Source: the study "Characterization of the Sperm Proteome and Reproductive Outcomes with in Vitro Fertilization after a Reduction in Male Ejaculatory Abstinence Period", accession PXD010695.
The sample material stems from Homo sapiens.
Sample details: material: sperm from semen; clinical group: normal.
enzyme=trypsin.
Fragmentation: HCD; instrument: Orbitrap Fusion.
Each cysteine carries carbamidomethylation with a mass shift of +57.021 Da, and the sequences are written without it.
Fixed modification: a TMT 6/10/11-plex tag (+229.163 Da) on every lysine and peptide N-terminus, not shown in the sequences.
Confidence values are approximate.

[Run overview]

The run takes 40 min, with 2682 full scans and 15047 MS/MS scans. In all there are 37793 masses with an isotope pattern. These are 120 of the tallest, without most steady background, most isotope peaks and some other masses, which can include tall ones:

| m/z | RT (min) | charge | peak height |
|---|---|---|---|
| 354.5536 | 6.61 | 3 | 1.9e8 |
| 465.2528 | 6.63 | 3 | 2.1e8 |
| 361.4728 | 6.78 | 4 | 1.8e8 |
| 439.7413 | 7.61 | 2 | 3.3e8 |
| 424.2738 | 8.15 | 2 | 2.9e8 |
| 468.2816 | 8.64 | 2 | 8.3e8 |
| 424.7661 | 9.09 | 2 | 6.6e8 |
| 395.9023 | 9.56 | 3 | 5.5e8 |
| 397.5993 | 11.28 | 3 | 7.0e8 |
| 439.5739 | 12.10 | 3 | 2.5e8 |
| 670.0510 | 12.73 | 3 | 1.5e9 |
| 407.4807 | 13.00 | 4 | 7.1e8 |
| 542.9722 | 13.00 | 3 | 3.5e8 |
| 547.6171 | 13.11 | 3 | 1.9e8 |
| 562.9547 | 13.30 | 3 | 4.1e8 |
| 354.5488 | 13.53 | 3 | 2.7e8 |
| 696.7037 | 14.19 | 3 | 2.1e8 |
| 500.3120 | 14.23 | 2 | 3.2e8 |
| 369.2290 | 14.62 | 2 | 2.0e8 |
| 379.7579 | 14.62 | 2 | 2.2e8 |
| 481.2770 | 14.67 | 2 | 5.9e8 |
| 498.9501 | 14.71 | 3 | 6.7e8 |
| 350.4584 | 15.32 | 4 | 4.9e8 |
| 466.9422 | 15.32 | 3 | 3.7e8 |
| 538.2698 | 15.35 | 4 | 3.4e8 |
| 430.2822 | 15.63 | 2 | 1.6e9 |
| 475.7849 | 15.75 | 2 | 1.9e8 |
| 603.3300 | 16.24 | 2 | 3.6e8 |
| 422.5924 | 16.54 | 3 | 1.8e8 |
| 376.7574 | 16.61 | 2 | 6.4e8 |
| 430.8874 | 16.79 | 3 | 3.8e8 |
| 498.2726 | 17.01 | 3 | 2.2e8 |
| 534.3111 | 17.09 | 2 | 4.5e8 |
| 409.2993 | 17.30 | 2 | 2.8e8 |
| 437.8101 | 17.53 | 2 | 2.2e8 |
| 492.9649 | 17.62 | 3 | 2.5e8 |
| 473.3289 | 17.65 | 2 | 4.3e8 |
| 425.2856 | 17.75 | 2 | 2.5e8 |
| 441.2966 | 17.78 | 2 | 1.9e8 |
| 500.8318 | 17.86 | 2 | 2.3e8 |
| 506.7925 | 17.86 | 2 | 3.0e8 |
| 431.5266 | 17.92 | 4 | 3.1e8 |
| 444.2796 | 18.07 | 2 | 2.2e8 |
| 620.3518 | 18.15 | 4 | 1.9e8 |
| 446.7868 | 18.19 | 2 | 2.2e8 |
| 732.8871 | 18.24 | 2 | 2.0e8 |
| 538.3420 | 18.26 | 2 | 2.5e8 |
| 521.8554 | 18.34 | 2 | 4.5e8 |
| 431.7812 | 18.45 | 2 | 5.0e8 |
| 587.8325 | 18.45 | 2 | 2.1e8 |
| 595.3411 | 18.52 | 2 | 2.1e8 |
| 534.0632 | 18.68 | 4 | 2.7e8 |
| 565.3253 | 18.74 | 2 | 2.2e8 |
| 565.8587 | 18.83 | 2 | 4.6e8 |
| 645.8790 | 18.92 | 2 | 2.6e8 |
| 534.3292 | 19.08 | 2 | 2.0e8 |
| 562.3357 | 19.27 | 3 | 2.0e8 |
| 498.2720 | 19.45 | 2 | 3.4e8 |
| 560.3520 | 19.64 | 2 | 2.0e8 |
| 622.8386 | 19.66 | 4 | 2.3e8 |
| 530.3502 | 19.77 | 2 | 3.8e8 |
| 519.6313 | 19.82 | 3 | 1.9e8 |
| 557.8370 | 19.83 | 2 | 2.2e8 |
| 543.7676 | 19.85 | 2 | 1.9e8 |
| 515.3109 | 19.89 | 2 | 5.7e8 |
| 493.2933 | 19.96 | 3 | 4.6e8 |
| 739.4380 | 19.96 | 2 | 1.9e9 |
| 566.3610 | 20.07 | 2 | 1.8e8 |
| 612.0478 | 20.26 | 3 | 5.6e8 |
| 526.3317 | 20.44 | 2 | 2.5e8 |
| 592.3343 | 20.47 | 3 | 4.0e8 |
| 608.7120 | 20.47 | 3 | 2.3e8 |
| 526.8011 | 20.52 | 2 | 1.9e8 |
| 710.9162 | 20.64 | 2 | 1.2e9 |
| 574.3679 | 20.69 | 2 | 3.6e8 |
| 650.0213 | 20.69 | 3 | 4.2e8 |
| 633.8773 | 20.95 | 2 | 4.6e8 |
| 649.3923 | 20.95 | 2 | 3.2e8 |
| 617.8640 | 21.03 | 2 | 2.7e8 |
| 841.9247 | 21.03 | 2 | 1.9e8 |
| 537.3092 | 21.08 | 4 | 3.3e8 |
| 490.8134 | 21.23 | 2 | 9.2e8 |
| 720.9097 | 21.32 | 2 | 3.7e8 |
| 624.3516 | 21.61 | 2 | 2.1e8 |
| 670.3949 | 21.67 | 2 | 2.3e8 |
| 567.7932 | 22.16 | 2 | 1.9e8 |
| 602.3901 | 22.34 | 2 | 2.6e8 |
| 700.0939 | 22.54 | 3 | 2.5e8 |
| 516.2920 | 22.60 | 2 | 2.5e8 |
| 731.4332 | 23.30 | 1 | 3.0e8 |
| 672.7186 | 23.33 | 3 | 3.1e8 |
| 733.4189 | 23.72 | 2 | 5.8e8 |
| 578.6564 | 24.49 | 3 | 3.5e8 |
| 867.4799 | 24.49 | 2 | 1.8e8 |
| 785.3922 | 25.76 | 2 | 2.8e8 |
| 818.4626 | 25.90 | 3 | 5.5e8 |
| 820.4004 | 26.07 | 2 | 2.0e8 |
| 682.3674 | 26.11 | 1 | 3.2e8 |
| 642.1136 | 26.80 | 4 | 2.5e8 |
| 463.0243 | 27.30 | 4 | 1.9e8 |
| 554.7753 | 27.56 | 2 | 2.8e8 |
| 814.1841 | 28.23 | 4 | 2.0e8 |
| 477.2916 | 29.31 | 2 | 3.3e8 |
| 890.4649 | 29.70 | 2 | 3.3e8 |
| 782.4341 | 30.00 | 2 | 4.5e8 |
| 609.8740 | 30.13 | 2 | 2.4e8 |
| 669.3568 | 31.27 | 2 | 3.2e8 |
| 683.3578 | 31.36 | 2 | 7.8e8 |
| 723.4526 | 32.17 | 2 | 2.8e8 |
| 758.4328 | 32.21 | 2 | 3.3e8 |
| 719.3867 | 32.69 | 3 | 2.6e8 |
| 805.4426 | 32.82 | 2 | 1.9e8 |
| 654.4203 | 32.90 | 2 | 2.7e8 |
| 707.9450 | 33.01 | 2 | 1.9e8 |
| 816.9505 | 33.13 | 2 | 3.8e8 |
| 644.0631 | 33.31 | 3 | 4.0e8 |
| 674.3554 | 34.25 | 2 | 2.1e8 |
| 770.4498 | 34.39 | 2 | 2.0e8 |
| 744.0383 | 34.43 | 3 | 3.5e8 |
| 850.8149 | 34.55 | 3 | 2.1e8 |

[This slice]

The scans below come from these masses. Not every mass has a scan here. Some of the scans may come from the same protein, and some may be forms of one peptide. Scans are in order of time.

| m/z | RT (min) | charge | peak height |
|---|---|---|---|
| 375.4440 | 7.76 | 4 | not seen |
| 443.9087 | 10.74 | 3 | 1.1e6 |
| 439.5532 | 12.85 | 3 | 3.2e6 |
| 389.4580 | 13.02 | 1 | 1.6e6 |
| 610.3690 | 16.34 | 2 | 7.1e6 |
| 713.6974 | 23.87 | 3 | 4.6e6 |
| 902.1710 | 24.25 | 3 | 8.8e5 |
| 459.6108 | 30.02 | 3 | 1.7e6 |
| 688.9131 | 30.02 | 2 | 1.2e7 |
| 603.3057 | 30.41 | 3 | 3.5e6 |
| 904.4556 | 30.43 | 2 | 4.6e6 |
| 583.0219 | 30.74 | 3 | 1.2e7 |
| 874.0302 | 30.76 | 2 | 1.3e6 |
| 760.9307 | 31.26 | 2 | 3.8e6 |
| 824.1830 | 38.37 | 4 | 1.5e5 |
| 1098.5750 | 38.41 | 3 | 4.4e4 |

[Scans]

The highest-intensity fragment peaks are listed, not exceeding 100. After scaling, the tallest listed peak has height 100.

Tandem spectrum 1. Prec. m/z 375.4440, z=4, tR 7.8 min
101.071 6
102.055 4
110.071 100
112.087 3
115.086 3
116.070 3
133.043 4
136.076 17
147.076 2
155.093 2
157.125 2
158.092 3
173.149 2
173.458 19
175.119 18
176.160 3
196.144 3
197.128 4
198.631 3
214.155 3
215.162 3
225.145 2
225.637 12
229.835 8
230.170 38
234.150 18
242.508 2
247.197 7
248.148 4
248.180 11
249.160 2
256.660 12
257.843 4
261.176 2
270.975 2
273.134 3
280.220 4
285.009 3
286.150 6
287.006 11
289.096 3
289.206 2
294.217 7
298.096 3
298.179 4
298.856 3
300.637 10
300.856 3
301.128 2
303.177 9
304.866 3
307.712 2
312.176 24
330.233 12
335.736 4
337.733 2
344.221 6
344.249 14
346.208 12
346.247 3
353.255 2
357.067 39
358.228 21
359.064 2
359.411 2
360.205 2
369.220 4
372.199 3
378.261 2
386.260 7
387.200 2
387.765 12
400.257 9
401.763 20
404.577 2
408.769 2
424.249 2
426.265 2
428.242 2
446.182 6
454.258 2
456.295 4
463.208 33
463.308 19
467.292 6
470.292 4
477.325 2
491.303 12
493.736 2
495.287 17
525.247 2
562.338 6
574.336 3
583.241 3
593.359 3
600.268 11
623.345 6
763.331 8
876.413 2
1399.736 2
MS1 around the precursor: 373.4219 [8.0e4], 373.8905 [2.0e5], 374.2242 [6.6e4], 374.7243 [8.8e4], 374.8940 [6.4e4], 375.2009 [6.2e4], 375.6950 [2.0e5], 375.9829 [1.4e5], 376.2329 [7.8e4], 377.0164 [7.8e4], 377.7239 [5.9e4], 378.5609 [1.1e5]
Labelled peaks: y1 at 175.119, y2 at 303.177, y3 at 463.208, y4 at 600.268, y4^2 at 300.637, y5 at 763.331, y6 at 876.413, b1 at 358.228, b2 at 495.287, b2^2 at 248.148, b3 at 623.345, b3^2 at 312.176, y1-NH3 at 158.092, y2-NH3 at 286.150, y3-NH3 at 446.182, y4-NH3 at 583.241, b4-NH3^2 at 360.205, a1 at 330.233, a2 at 467.292, YH-CO internal at 273.134, CQ internal at 289.096, HC internal at 298.096, YH internal at 301.128, Q immonium at 101.071, H immonium at 110.071, R-NH3 immonium at 112.087, C(cam) immonium at 133.043, Y immonium at 136.076, intact tag at 230.170
Possible peptides:
1. QHQLYHCQR (99%)

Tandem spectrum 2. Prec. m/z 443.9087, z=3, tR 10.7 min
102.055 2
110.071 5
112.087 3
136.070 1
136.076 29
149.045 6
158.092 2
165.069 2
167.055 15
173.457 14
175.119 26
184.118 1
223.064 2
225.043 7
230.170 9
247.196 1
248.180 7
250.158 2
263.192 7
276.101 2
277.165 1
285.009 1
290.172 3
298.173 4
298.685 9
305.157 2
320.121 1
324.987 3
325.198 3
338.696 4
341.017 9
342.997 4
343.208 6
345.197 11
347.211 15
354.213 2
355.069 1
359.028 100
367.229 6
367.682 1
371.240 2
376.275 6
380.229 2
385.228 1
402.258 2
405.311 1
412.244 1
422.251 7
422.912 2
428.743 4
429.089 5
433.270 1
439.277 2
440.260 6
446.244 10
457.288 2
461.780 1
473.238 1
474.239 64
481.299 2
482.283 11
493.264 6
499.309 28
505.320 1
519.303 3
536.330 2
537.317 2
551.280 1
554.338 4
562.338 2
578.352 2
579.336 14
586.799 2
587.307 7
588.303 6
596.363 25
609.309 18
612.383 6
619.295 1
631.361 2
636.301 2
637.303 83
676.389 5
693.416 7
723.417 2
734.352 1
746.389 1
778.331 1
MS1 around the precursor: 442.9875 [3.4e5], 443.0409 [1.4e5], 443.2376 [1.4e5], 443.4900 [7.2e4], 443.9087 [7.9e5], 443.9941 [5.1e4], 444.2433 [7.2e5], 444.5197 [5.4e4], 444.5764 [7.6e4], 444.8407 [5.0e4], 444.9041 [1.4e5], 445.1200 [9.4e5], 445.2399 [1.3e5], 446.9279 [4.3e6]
Labelled peaks: y1 at 175.119, y3 at 402.258, y4 at 499.309, y4^2 at 250.158, y5 at 596.363, y5^2 at 298.685, y6 at 693.416, y6^2 at 347.211, y7^2 at 428.743, y8^2 at 493.264, b1 at 345.197, b2 at 474.239, b3 at 637.303, b4 at 734.352, y1-NH3 at 158.092, y3-NH3 at 385.228, y4-H2O at 481.299, y4-NH3 at 482.283, y5-NH3 at 579.336, y5-NH3^2 at 290.172, y6-NH3 at 676.389, y6-NH3^2 at 338.696, b3-H2O at 619.295, a2 at 446.244, a3 at 609.309, PAR internal at 325.198, PPAR internal at 422.251, PPPAR internal at 519.303, E immonium at 102.055, R-NH3 immonium at 112.087, Y immonium at 136.076, intact tag at 230.170
Possible peptides:
1. DEYPPPARR (99%)

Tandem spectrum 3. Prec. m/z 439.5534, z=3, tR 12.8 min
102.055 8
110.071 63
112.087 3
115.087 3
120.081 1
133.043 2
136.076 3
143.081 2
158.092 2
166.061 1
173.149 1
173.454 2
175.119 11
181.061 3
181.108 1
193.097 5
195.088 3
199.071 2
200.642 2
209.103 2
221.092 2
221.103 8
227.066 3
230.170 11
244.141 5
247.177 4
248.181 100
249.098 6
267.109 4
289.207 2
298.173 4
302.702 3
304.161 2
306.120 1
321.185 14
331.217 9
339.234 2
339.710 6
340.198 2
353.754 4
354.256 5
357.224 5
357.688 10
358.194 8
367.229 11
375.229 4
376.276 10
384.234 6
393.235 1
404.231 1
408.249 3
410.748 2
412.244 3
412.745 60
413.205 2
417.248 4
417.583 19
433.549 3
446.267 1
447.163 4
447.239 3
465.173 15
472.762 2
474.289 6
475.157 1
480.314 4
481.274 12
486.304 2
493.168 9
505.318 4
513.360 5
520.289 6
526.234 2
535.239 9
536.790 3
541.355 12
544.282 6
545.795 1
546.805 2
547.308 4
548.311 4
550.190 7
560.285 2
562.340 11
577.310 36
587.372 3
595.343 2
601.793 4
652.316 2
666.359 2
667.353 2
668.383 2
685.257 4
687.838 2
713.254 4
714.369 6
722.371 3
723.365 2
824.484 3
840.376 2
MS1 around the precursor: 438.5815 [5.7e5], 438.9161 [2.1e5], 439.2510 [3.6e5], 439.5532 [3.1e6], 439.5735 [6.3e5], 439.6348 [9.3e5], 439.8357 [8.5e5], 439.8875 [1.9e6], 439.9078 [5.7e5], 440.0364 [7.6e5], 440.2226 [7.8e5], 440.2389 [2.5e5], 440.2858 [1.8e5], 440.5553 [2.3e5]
Labelled peaks: y1 at 376.276, y2 at 505.318, y3 at 562.340, y4 at 722.371, p-H2O^3 at 433.549, E immonium at 102.055, C(cam) immonium at 133.043, intact tag at 230.170
Possible peptides:
1. M[Oxidation]SMCGEK (15%)
2. MSM[Oxidation]CGEK (10%)
3. something unlisted (75%)
The fragments leave the site open.

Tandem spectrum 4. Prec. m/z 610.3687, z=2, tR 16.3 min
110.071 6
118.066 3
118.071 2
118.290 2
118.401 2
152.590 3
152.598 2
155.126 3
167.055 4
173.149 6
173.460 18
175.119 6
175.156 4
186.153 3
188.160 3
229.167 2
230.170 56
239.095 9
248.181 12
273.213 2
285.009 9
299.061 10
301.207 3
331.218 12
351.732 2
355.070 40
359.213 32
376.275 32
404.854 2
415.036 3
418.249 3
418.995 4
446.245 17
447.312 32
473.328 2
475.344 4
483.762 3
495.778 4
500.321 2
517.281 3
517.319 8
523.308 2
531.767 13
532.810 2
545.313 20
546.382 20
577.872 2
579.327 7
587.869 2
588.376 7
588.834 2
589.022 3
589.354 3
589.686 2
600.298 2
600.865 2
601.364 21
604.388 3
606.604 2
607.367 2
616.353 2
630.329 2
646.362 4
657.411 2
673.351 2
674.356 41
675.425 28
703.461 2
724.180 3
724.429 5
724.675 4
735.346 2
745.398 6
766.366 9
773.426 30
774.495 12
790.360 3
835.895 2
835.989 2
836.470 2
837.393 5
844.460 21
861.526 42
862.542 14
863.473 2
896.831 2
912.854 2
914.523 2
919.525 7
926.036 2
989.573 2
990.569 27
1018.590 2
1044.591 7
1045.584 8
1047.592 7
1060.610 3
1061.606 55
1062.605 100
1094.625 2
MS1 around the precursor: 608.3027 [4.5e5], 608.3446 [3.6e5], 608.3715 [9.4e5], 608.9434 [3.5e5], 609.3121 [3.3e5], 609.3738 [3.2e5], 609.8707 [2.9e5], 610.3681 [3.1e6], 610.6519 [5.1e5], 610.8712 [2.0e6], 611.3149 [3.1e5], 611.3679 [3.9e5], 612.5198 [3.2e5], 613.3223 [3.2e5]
Labelled peaks: y1 at 376.275, y2 at 447.312, y3 at 546.382, y4 at 675.425, y5 at 774.495, y6 at 861.526, b1 at 359.213, b2 at 446.245, b3 at 545.313, b4 at 674.356, b5 at 773.426, b6 at 844.460, y4-H2O at 657.411, a1 at 331.218, a2 at 418.249, a3 at 517.319, a4 at 646.362, p-H2O^2 at 601.364, intact tag at 230.170
Possible peptides:
1. ESVEVAK (99%)

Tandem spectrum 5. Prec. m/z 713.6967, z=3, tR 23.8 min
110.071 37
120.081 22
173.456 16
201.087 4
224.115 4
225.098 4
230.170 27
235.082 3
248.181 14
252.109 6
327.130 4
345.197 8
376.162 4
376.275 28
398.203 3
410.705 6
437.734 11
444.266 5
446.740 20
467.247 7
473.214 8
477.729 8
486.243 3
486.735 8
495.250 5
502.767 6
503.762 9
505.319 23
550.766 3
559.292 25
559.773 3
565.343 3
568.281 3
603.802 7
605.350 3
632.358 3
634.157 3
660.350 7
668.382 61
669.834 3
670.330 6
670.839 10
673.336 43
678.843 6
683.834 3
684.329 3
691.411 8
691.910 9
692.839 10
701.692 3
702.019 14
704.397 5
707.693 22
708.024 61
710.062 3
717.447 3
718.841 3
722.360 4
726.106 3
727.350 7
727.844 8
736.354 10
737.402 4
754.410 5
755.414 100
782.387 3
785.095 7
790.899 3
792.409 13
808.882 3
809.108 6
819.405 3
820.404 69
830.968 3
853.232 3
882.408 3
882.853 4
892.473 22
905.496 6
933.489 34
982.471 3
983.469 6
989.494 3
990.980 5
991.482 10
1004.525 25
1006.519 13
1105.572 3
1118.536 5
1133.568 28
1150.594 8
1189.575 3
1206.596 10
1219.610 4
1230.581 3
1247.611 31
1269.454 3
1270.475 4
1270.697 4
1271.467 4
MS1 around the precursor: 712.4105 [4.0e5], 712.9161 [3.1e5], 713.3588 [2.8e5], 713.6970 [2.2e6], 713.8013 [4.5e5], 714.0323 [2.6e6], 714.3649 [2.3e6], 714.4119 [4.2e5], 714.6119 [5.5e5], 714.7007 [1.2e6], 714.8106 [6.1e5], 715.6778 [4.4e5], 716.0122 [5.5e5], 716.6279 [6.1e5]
Labelled peaks: y1 at 376.275, y2 at 505.319, y3 at 668.382, y4 at 755.414, y5 at 892.473, y5^2 at 446.740, y6 at 1006.519, y6^2 at 503.762, y7^2 at 568.281, y8 at 1206.596, y8^2 at 603.802, y9^2 at 660.350, y11^2 at 790.899, b1 at 345.197, b2 at 444.266, b3 at 559.292, b4 at 673.336, b5 at 820.404, b6 at 933.489, b7 at 1004.525, b8 at 1133.568, b9 at 1247.611, b10^2 at 692.839, b11^2 at 736.354, b13^2 at 882.408, y4-H2O at 737.402, y5-H2O^2 at 437.734, y6-NH3 at 989.494, y6-NH3^2 at 495.250, y7-NH3 at 1118.536, y7-NH3^2 at 559.773, y8-NH3 at 1189.575, y11-NH3^2 at 782.387, b9-NH3 at 1230.581, b10-H2O^2 at 683.834, b10-NH3^2 at 684.329, b11-H2O^2 at 727.350, b11-NH3^2 at 727.844, b12-H2O^2 at 808.882, a5 at 792.409, a6 at 905.496, a8 at 1105.572, a9 at 1219.610, p-H2O^3 at 707.693, p-NH3^3 at 708.024, AE internal at 201.087, NH-CO internal at 224.115, HS internal at 225.098, NH internal at 252.109, H immonium at 110.071, F immonium at 120.081, intact tag at 230.170
Possible peptides:
1. DVDNFLAENHSYEK (99%)

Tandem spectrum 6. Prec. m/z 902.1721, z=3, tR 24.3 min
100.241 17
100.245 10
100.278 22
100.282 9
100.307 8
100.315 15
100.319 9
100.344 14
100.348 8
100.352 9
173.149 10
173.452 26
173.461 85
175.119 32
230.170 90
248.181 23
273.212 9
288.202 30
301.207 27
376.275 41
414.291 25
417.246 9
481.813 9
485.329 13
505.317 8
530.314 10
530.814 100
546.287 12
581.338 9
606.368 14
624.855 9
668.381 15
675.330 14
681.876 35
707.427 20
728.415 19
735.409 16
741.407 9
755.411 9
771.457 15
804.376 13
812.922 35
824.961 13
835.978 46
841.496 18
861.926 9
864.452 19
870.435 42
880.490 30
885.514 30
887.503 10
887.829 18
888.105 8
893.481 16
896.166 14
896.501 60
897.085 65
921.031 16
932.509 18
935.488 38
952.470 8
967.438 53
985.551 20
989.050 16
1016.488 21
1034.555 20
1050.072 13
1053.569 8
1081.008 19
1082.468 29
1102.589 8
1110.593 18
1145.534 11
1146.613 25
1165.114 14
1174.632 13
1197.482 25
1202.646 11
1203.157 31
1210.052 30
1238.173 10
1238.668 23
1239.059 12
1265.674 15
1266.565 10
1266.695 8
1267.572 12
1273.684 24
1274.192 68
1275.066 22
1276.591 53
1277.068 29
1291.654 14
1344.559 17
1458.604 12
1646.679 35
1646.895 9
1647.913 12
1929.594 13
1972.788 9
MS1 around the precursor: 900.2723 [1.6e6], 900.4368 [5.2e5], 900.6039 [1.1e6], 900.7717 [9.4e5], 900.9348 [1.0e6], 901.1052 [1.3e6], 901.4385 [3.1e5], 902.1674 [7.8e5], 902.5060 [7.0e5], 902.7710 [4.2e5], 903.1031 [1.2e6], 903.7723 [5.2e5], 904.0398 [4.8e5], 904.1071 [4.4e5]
Labelled peaks: y1 at 376.275, y2 at 505.317, y3 at 606.368, y4 at 735.409, y5 at 864.452, y6 at 935.488, y7 at 1034.555, y9 at 1291.654, y10^2 at 824.961, y12^2 at 932.509, y13^2 at 989.050, y14^2 at 1053.569, y15^2 at 1110.593, y17^2 at 1202.646, b1 at 301.207, b2 at 414.291, b3 at 485.329, b5 at 728.415, b6 at 841.496, b9^2 at 707.427, b10^2 at 771.457, b11^2 at 835.978, b12^2 at 885.514, b13^2 at 921.031, b14^2 at 985.551, b15^2 at 1050.072, b17^2 at 1165.114, a1 at 273.212, p-H2O^3 at 896.166, p-NH3^3 at 896.501, intact tag at 230.170, y17^2 iso1 at 1203.157
Possible peptides:
1. ALANEISQKQEVAEETEK (99%)

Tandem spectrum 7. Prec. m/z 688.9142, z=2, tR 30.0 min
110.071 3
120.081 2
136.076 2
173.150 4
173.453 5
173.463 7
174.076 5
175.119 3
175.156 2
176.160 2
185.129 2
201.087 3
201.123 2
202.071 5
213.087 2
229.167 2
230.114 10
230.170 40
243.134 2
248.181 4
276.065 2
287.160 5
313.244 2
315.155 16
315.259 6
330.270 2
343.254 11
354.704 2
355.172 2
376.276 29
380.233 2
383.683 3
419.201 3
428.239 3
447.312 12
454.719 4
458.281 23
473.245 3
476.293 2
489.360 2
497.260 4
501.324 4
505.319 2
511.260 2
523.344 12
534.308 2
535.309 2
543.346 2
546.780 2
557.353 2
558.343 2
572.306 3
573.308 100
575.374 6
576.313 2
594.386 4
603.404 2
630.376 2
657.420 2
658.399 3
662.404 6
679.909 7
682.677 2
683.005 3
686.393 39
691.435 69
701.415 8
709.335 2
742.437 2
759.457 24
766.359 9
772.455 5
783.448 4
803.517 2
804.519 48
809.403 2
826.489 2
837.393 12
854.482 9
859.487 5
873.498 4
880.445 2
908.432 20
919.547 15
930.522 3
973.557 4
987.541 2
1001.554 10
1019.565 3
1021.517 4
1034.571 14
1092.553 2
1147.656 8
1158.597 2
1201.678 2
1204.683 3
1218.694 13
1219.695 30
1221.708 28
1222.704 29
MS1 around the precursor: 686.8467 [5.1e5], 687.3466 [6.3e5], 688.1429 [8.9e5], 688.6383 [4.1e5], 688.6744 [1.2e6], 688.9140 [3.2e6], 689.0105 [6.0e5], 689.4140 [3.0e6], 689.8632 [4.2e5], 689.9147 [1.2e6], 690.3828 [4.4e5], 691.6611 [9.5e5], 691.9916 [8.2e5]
Labelled peaks: y1 at 376.276, y2 at 523.344, y3 at 594.386, y4 at 691.435, y5 at 804.519, y6 at 919.547, y7 at 1034.571, b1 at 343.254, b2 at 458.281, b3 at 573.308, b4 at 686.393, b5 at 783.448, b6 at 854.482, b7 at 1001.554, a1 at 315.259, a4 at 658.399, a6 at 826.489, a7 at 973.557, p-H2O^2 at 679.909, F immonium at 120.081, intact tag at 230.170
Possible peptides:
1. LDDLPAFK (99%)

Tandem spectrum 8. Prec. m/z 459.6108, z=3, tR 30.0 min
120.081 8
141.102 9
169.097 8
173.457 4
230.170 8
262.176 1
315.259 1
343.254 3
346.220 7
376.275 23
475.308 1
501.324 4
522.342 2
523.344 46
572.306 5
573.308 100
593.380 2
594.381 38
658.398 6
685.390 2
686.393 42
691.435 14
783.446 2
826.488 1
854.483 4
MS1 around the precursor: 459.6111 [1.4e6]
The same neutral mass as scan 7, in a different charge state and at about the same time. The peaks in common include scan 7's b3, b4, b5, b6, y1, y2, y3 and y4.
Labelled peaks: y1 at 376.275, y2 at 523.344, y2^2 at 262.176, y3 at 594.381, y4 at 691.435, y4^2 at 346.220, b1 at 343.254, b3 at 573.308, b4 at 686.393, b5 at 783.446, b6 at 854.483, a1 at 315.259, a4 at 658.398, a6 at 826.488, PA-CO internal at 141.102, PA internal at 169.097, F immonium at 120.081, intact tag at 230.170
Possible peptides:
1. LDDLPAFK (99%)

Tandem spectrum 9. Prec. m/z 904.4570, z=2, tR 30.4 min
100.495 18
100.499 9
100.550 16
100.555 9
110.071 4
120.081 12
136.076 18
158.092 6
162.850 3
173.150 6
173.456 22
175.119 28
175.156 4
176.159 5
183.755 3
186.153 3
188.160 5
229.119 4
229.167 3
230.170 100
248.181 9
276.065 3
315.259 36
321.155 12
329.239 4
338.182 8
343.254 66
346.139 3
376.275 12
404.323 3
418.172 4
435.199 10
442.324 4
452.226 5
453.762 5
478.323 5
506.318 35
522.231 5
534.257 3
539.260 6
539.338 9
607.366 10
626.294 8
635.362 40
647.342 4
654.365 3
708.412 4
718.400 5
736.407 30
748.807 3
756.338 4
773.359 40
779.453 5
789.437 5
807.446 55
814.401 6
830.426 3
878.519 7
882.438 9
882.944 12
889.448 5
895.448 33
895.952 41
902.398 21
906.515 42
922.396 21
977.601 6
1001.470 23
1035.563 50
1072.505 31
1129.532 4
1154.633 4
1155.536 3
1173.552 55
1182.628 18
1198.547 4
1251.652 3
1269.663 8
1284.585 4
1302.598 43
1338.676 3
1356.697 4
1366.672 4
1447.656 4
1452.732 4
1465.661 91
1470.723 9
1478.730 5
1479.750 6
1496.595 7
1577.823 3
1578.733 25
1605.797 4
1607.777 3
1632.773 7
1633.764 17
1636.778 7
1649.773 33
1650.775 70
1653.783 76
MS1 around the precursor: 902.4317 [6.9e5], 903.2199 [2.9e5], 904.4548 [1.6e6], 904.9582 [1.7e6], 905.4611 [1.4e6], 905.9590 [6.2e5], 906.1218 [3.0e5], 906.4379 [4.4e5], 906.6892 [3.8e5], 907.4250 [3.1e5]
Labelled peaks: y1 at 175.119, y2 at 338.182, y3 at 452.226, y4 at 539.260, y5 at 626.294, y6 at 773.359, y7 at 902.398, y8 at 1001.470, y9 at 1072.505, y10 at 1173.552, y11 at 1302.598, y12 at 1465.661, b1 at 343.254, b2 at 506.318, b3 at 635.362, b4 at 736.407, b5 at 807.446, b6 at 906.515, b7 at 1035.563, b8 at 1182.628, b9 at 1269.663, b10 at 1356.697, b11 at 1470.723, y1-NH3 at 158.092, y2-NH3 at 321.155, y3-NH3 at 435.199, y4-NH3 at 522.231, y6-NH3 at 756.338, y10-H2O at 1155.536, y11-H2O at 1284.585, y12-H2O at 1447.656, b4-H2O at 718.400, b5-H2O at 789.437, b9-H2O at 1251.652, b10-H2O at 1338.676, b11-H2O at 1452.732, a1 at 315.259, a2 at 478.323, a3 at 607.366, a4 at 708.412, a5 at 779.453, a6 at 878.519, a8 at 1154.633, p-H2O^2 at 895.448, p-NH3^2 at 895.952, VE internal at 229.119, F immonium at 120.081, Y immonium at 136.076, intact tag at 230.170
Possible peptides:
1. LYETAVEFSSNYR (99%)

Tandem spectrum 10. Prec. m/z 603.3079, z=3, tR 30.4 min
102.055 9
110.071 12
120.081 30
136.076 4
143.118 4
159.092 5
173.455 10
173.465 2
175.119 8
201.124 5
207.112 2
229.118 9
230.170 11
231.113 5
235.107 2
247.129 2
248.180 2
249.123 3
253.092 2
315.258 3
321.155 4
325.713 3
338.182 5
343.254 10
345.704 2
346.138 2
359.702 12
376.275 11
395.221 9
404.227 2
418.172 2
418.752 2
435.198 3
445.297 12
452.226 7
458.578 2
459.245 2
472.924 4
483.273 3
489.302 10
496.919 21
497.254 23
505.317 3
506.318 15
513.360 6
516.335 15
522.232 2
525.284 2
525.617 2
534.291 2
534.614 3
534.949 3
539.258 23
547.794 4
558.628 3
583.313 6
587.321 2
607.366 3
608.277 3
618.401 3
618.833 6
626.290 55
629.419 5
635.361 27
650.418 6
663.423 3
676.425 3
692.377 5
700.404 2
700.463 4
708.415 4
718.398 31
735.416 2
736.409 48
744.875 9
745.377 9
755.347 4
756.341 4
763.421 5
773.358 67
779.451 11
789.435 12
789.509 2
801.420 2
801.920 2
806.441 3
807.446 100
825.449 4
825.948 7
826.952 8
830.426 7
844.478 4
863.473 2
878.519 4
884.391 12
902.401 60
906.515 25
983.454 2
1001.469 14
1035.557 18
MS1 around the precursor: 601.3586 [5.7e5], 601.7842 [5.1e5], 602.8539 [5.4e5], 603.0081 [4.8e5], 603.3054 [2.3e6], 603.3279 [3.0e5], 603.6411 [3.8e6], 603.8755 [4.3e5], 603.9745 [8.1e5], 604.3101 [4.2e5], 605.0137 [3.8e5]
Same neutral mass as scan 9, at another charge and at about the same time. Shared peaks include scan 9's y1, y2, y3, y4, y5, y6, y7 and y8.
Labelled peaks: y1 at 175.119, y2 at 338.182, y3 at 452.226, y4 at 539.258, y5 at 626.290, y6 at 773.358, y7 at 902.401, y8 at 1001.469, b1 at 343.254, b2 at 506.318, b3 at 635.361, b4 at 736.409, b5 at 807.446, b6 at 906.515, b7 at 1035.557, y2-NH3 at 321.155, y3-NH3 at 435.198, y4-NH3 at 522.232, y5-H2O at 608.277, y6-H2O at 755.347, y7-H2O at 884.391, y8-H2O at 983.454, b4-H2O at 718.398, b5-H2O at 789.435, a1 at 315.258, a3 at 607.366, a4 at 708.415, a5 at 779.451, a6 at 878.519, VE-CO internal at 201.124, FS-CO internal at 207.112, VE internal at 229.118, FS internal at 235.107, E immonium at 102.055, F immonium at 120.081, Y immonium at 136.076, intact tag at 230.170
Possible peptides:
1. LYETAVEFSSNYR (99%)

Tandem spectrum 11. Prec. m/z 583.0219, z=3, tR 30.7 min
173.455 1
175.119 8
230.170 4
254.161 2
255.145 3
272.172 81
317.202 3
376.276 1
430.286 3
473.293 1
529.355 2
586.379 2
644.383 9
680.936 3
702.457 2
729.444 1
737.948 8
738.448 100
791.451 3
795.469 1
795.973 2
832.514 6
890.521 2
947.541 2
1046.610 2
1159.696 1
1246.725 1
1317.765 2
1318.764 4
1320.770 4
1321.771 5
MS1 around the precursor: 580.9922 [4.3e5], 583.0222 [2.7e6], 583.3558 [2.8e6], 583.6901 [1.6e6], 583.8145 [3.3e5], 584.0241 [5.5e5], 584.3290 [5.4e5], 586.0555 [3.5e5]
Labelled peaks: y1 at 175.119, y2 at 272.172, y9 at 1317.765, b1 at 317.202, b2 at 430.286, b3 at 529.355, b4 at 644.383, b5 at 791.451, b6 at 890.521, b8^2 at 680.936, b9^2 at 738.448, y2-H2O at 254.161, y2-NH3 at 255.145, b9-H2O^2 at 729.444, KD internal at 473.293, LKD internal at 586.379, intact tag at 230.170
Possible peptides:
1. SIVDFVLKDPR (99%)

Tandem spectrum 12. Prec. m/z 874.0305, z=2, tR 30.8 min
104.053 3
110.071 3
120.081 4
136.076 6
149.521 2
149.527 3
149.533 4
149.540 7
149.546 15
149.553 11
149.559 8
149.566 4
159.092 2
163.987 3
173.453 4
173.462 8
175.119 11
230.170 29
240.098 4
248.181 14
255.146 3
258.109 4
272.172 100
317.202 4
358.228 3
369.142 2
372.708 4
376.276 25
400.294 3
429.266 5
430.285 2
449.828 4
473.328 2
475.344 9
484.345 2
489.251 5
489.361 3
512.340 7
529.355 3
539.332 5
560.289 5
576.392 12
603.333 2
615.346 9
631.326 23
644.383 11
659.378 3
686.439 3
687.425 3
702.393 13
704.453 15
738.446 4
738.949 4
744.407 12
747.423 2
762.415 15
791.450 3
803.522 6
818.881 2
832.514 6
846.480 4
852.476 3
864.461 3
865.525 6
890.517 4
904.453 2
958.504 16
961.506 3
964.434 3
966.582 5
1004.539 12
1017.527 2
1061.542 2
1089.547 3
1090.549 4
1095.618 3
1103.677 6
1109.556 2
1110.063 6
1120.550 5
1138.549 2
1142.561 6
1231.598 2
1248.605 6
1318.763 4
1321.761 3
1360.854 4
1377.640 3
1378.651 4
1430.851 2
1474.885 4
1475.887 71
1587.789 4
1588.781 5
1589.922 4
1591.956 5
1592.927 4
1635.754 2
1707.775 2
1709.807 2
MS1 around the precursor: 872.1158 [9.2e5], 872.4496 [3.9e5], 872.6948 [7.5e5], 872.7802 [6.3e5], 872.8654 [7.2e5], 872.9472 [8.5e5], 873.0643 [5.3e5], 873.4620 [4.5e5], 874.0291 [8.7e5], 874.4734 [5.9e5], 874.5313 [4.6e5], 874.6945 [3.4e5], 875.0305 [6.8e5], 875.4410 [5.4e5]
Same neutral mass as scan 11, at another charge and at about the same time. Recurring here: scan 11's b2, b3, b4, b5, b6, b9^2, y1 and y2.
Labelled peaks: y1 at 175.119, y2 at 272.172, y7 at 1103.677, y10 at 1430.851, b1 at 317.202, b2 at 430.285, b3 at 529.355, b4 at 644.383, b5 at 791.450, b6 at 890.517, b8 at 1360.854, b9 at 1475.887, b9^2 at 738.446, y2-NH3 at 255.146, F immonium at 120.081, intact tag at 230.170, b9^2 iso1 at 738.949
Possible peptides:
1. SIVDFVLKDPR (99%)

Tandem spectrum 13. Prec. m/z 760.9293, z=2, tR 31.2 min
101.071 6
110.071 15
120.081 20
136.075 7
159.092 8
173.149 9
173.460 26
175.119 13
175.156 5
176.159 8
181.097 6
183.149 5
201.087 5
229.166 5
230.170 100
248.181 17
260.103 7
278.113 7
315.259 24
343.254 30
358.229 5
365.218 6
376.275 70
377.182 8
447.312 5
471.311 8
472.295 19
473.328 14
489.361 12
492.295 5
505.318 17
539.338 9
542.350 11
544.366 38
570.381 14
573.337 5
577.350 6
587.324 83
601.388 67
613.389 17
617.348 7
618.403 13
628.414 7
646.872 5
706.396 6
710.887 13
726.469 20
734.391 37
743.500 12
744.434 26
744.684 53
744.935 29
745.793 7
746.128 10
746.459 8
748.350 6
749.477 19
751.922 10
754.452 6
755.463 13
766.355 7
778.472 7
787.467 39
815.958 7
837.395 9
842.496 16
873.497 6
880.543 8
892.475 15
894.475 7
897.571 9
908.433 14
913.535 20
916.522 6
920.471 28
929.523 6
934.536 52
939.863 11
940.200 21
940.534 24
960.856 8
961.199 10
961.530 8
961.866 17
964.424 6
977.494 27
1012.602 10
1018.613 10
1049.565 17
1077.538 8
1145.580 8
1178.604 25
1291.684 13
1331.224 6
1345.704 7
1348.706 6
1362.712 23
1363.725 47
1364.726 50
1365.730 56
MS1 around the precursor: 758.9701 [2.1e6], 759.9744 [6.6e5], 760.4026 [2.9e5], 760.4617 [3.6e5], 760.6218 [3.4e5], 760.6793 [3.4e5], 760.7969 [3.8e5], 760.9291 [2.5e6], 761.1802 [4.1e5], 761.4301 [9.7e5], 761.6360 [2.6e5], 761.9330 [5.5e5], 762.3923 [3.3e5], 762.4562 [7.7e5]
Labelled peaks: y1 at 376.275, y2 at 447.312, y3 at 544.366, y4 at 601.388, y5 at 787.467, y6 at 934.536, y7 at 1049.565, y8 at 1178.604, b1 at 343.254, b2 at 472.295, b3 at 587.324, b4 at 734.391, b5 at 920.471, b6 at 977.494, b8 at 1145.580, a1 at 315.259, a4 at 706.396, a5 at 892.475, p-H2O^2 at 751.922, F immonium at 120.081, W immonium at 159.092, intact tag at 230.170
Possible peptides:
1. IEDFWGPAK (99%)

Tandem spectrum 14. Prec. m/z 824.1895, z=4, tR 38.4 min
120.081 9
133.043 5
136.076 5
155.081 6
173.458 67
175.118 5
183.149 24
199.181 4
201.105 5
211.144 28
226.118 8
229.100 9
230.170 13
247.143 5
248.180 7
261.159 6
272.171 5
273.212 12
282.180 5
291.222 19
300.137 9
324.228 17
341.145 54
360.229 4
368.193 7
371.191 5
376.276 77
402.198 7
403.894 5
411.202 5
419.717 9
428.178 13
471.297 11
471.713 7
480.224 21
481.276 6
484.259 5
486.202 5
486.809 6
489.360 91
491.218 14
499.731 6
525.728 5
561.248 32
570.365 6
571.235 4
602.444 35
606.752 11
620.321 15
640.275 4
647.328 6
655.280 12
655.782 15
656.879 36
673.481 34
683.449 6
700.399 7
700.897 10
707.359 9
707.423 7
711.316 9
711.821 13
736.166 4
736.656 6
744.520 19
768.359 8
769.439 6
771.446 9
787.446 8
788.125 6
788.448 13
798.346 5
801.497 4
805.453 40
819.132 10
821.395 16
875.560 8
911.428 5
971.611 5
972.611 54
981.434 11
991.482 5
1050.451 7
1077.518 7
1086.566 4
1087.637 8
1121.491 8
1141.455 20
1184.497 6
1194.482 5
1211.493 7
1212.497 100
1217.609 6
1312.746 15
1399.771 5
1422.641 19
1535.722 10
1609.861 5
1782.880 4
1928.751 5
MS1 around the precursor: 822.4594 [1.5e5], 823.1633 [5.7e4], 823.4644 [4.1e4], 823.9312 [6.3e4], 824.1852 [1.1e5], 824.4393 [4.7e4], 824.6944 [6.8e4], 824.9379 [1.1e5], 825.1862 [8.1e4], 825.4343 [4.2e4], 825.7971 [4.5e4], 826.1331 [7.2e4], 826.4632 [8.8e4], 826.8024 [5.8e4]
Labelled peaks: y1 at 376.276, y2 at 489.360, y3 at 602.444, y4 at 673.481, y5 at 744.520, y6 at 875.560, y7 at 972.611, y7^2 at 486.809, y8 at 1087.637, y11 at 1312.746, y11^2 at 656.879, y12 at 1399.771, y12^2 at 700.399, b4 at 620.321, b5 at 707.359, b6 at 821.395, b7 at 981.434, b8 at 1141.455, b9 at 1212.497, b11 at 1422.641, b12 at 1535.722, b9-H2O at 1194.482, a1 at 273.212, a9 at 1184.497, PG internal at 155.081, PL-CO internal at 183.149, PM-CO internal at 201.105, PL internal at 211.144, PGA internal at 226.118, PM internal at 229.100, FV internal at 247.143, IF internal at 261.159, APL internal at 282.180, PMA internal at 300.137, PLI internal at 324.228, PGAD internal at 341.145, IFV internal at 360.229, PLIF internal at 471.297, PMAAL internal at 484.259, PLIFV internal at 570.365, PLIFVL internal at 683.449, F immonium at 120.081, C(cam) immonium at 133.043, intact tag at 230.170, y12^2 iso1 at 700.897
Possible peptides:
1. AFGDSNCCAPLIFVLSPGADPMAALLK (90%)

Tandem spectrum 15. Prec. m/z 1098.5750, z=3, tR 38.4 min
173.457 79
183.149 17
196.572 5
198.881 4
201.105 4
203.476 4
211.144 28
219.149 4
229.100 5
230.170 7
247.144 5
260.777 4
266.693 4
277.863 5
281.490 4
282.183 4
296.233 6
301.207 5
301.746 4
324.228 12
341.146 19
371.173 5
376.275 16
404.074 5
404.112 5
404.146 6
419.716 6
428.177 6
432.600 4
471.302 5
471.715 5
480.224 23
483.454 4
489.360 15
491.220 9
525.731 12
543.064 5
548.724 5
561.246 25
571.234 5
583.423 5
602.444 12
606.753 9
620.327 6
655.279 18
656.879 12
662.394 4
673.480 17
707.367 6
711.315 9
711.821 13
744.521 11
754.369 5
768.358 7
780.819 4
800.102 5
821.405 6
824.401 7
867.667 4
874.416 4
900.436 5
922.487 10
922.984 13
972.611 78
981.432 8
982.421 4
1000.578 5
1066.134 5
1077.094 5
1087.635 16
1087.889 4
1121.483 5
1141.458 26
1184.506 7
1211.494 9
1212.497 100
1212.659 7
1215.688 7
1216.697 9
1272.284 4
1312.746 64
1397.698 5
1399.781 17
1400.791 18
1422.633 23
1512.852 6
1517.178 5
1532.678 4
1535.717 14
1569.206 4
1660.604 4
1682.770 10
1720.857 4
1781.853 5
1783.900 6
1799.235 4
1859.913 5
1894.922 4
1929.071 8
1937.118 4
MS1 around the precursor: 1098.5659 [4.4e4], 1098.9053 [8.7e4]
The same neutral mass as scan 14, at another charge and at about the same time. Shared peaks include that scan's y3, y4, y5, y7, y8, y11, y11^2 and y12.
Labelled peaks: y1 at 376.275, y2 at 489.360, y3 at 602.444, y4 at 673.480, y5 at 744.521, y7 at 972.611, y8 at 1087.635, y10 at 1215.688, y11 at 1312.746, y11^2 at 656.879, y12 at 1399.781, y13 at 1512.852, b1 at 301.207, b4 at 620.327, b6 at 821.405, b7 at 981.432, b8 at 1141.458, b9 at 1212.497, b11 at 1422.633, b12 at 1535.717, b13 at 1682.770, b14 at 1781.853, b15 at 1894.922, a9 at 1184.506, PL-CO internal at 183.149, PM-CO internal at 201.105, PL internal at 211.144, FV-CO internal at 219.149, PM internal at 229.100, FV internal at 247.144, APL internal at 282.183, PLI internal at 324.228, PGAD internal at 341.146, PMAA internal at 371.173, intact tag at 230.170, y10 iso1 at 1216.697, y12 iso1 at 1400.791
Possible peptides:
1. AFGDSNCCAPLIFVLSPGADPMAALLK (99%)

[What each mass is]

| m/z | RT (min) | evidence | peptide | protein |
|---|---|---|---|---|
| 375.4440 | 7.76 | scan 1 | QHQLYHCQR | CIMIP2A |
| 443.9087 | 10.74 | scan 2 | DEYPPPARR | CIMIP2A |
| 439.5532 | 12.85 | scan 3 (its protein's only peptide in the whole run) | M[Oxidation]SMCGEK (only a guess) | DENND2B, if the peptide is right (rests on one peptide) |
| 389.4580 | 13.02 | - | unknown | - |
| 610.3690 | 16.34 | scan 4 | ESVEVAK | DNAH7 |
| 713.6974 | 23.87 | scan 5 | DVDNFLAENHSYEK | DNAH7 |
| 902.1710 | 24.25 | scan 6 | ALANEISQKQEVAEETEK | DNAH7 |
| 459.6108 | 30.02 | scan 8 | LDDLPAFK | DNAH7 |
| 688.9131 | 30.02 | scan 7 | LDDLPAFK | DNAH7 |
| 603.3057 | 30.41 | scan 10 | LYETAVEFSSNYR | DNAH7 |
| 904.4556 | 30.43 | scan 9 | LYETAVEFSSNYR | DNAH7 |
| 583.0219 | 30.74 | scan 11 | SIVDFVLKDPR | DNAH7 |
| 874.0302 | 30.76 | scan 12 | SIVDFVLKDPR | DNAH7 |
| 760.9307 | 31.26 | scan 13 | IEDFWGPAK | DNAH7 |
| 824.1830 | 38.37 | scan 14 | AFGDSNCCAPLIFVLSPGADPMAALLK | DNAH7 |
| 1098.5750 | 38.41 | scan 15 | AFGDSNCCAPLIFVLSPGADPMAALLK | DNAH7 |

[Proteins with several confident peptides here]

- Scans 1 and 2: 2 peptides of Ciliary microtubule inner protein 2A (CIMIP2A, Q6J272). These scans cover residues 172-189 of its 317 residues.
- Scans 4, 5, 6, 7, 8, 9, 10, 11, 12, 13, 14 and 15: 8 peptides of Dynein axonemal heavy chain 7 (DNAH7, Q8WXX0). These scans cover residues 221-231, 508-521, 769-781, 2633-2639, 2732-2740, 3177-3194, 3334-3341 and 3420-3446 of its 4024 residues.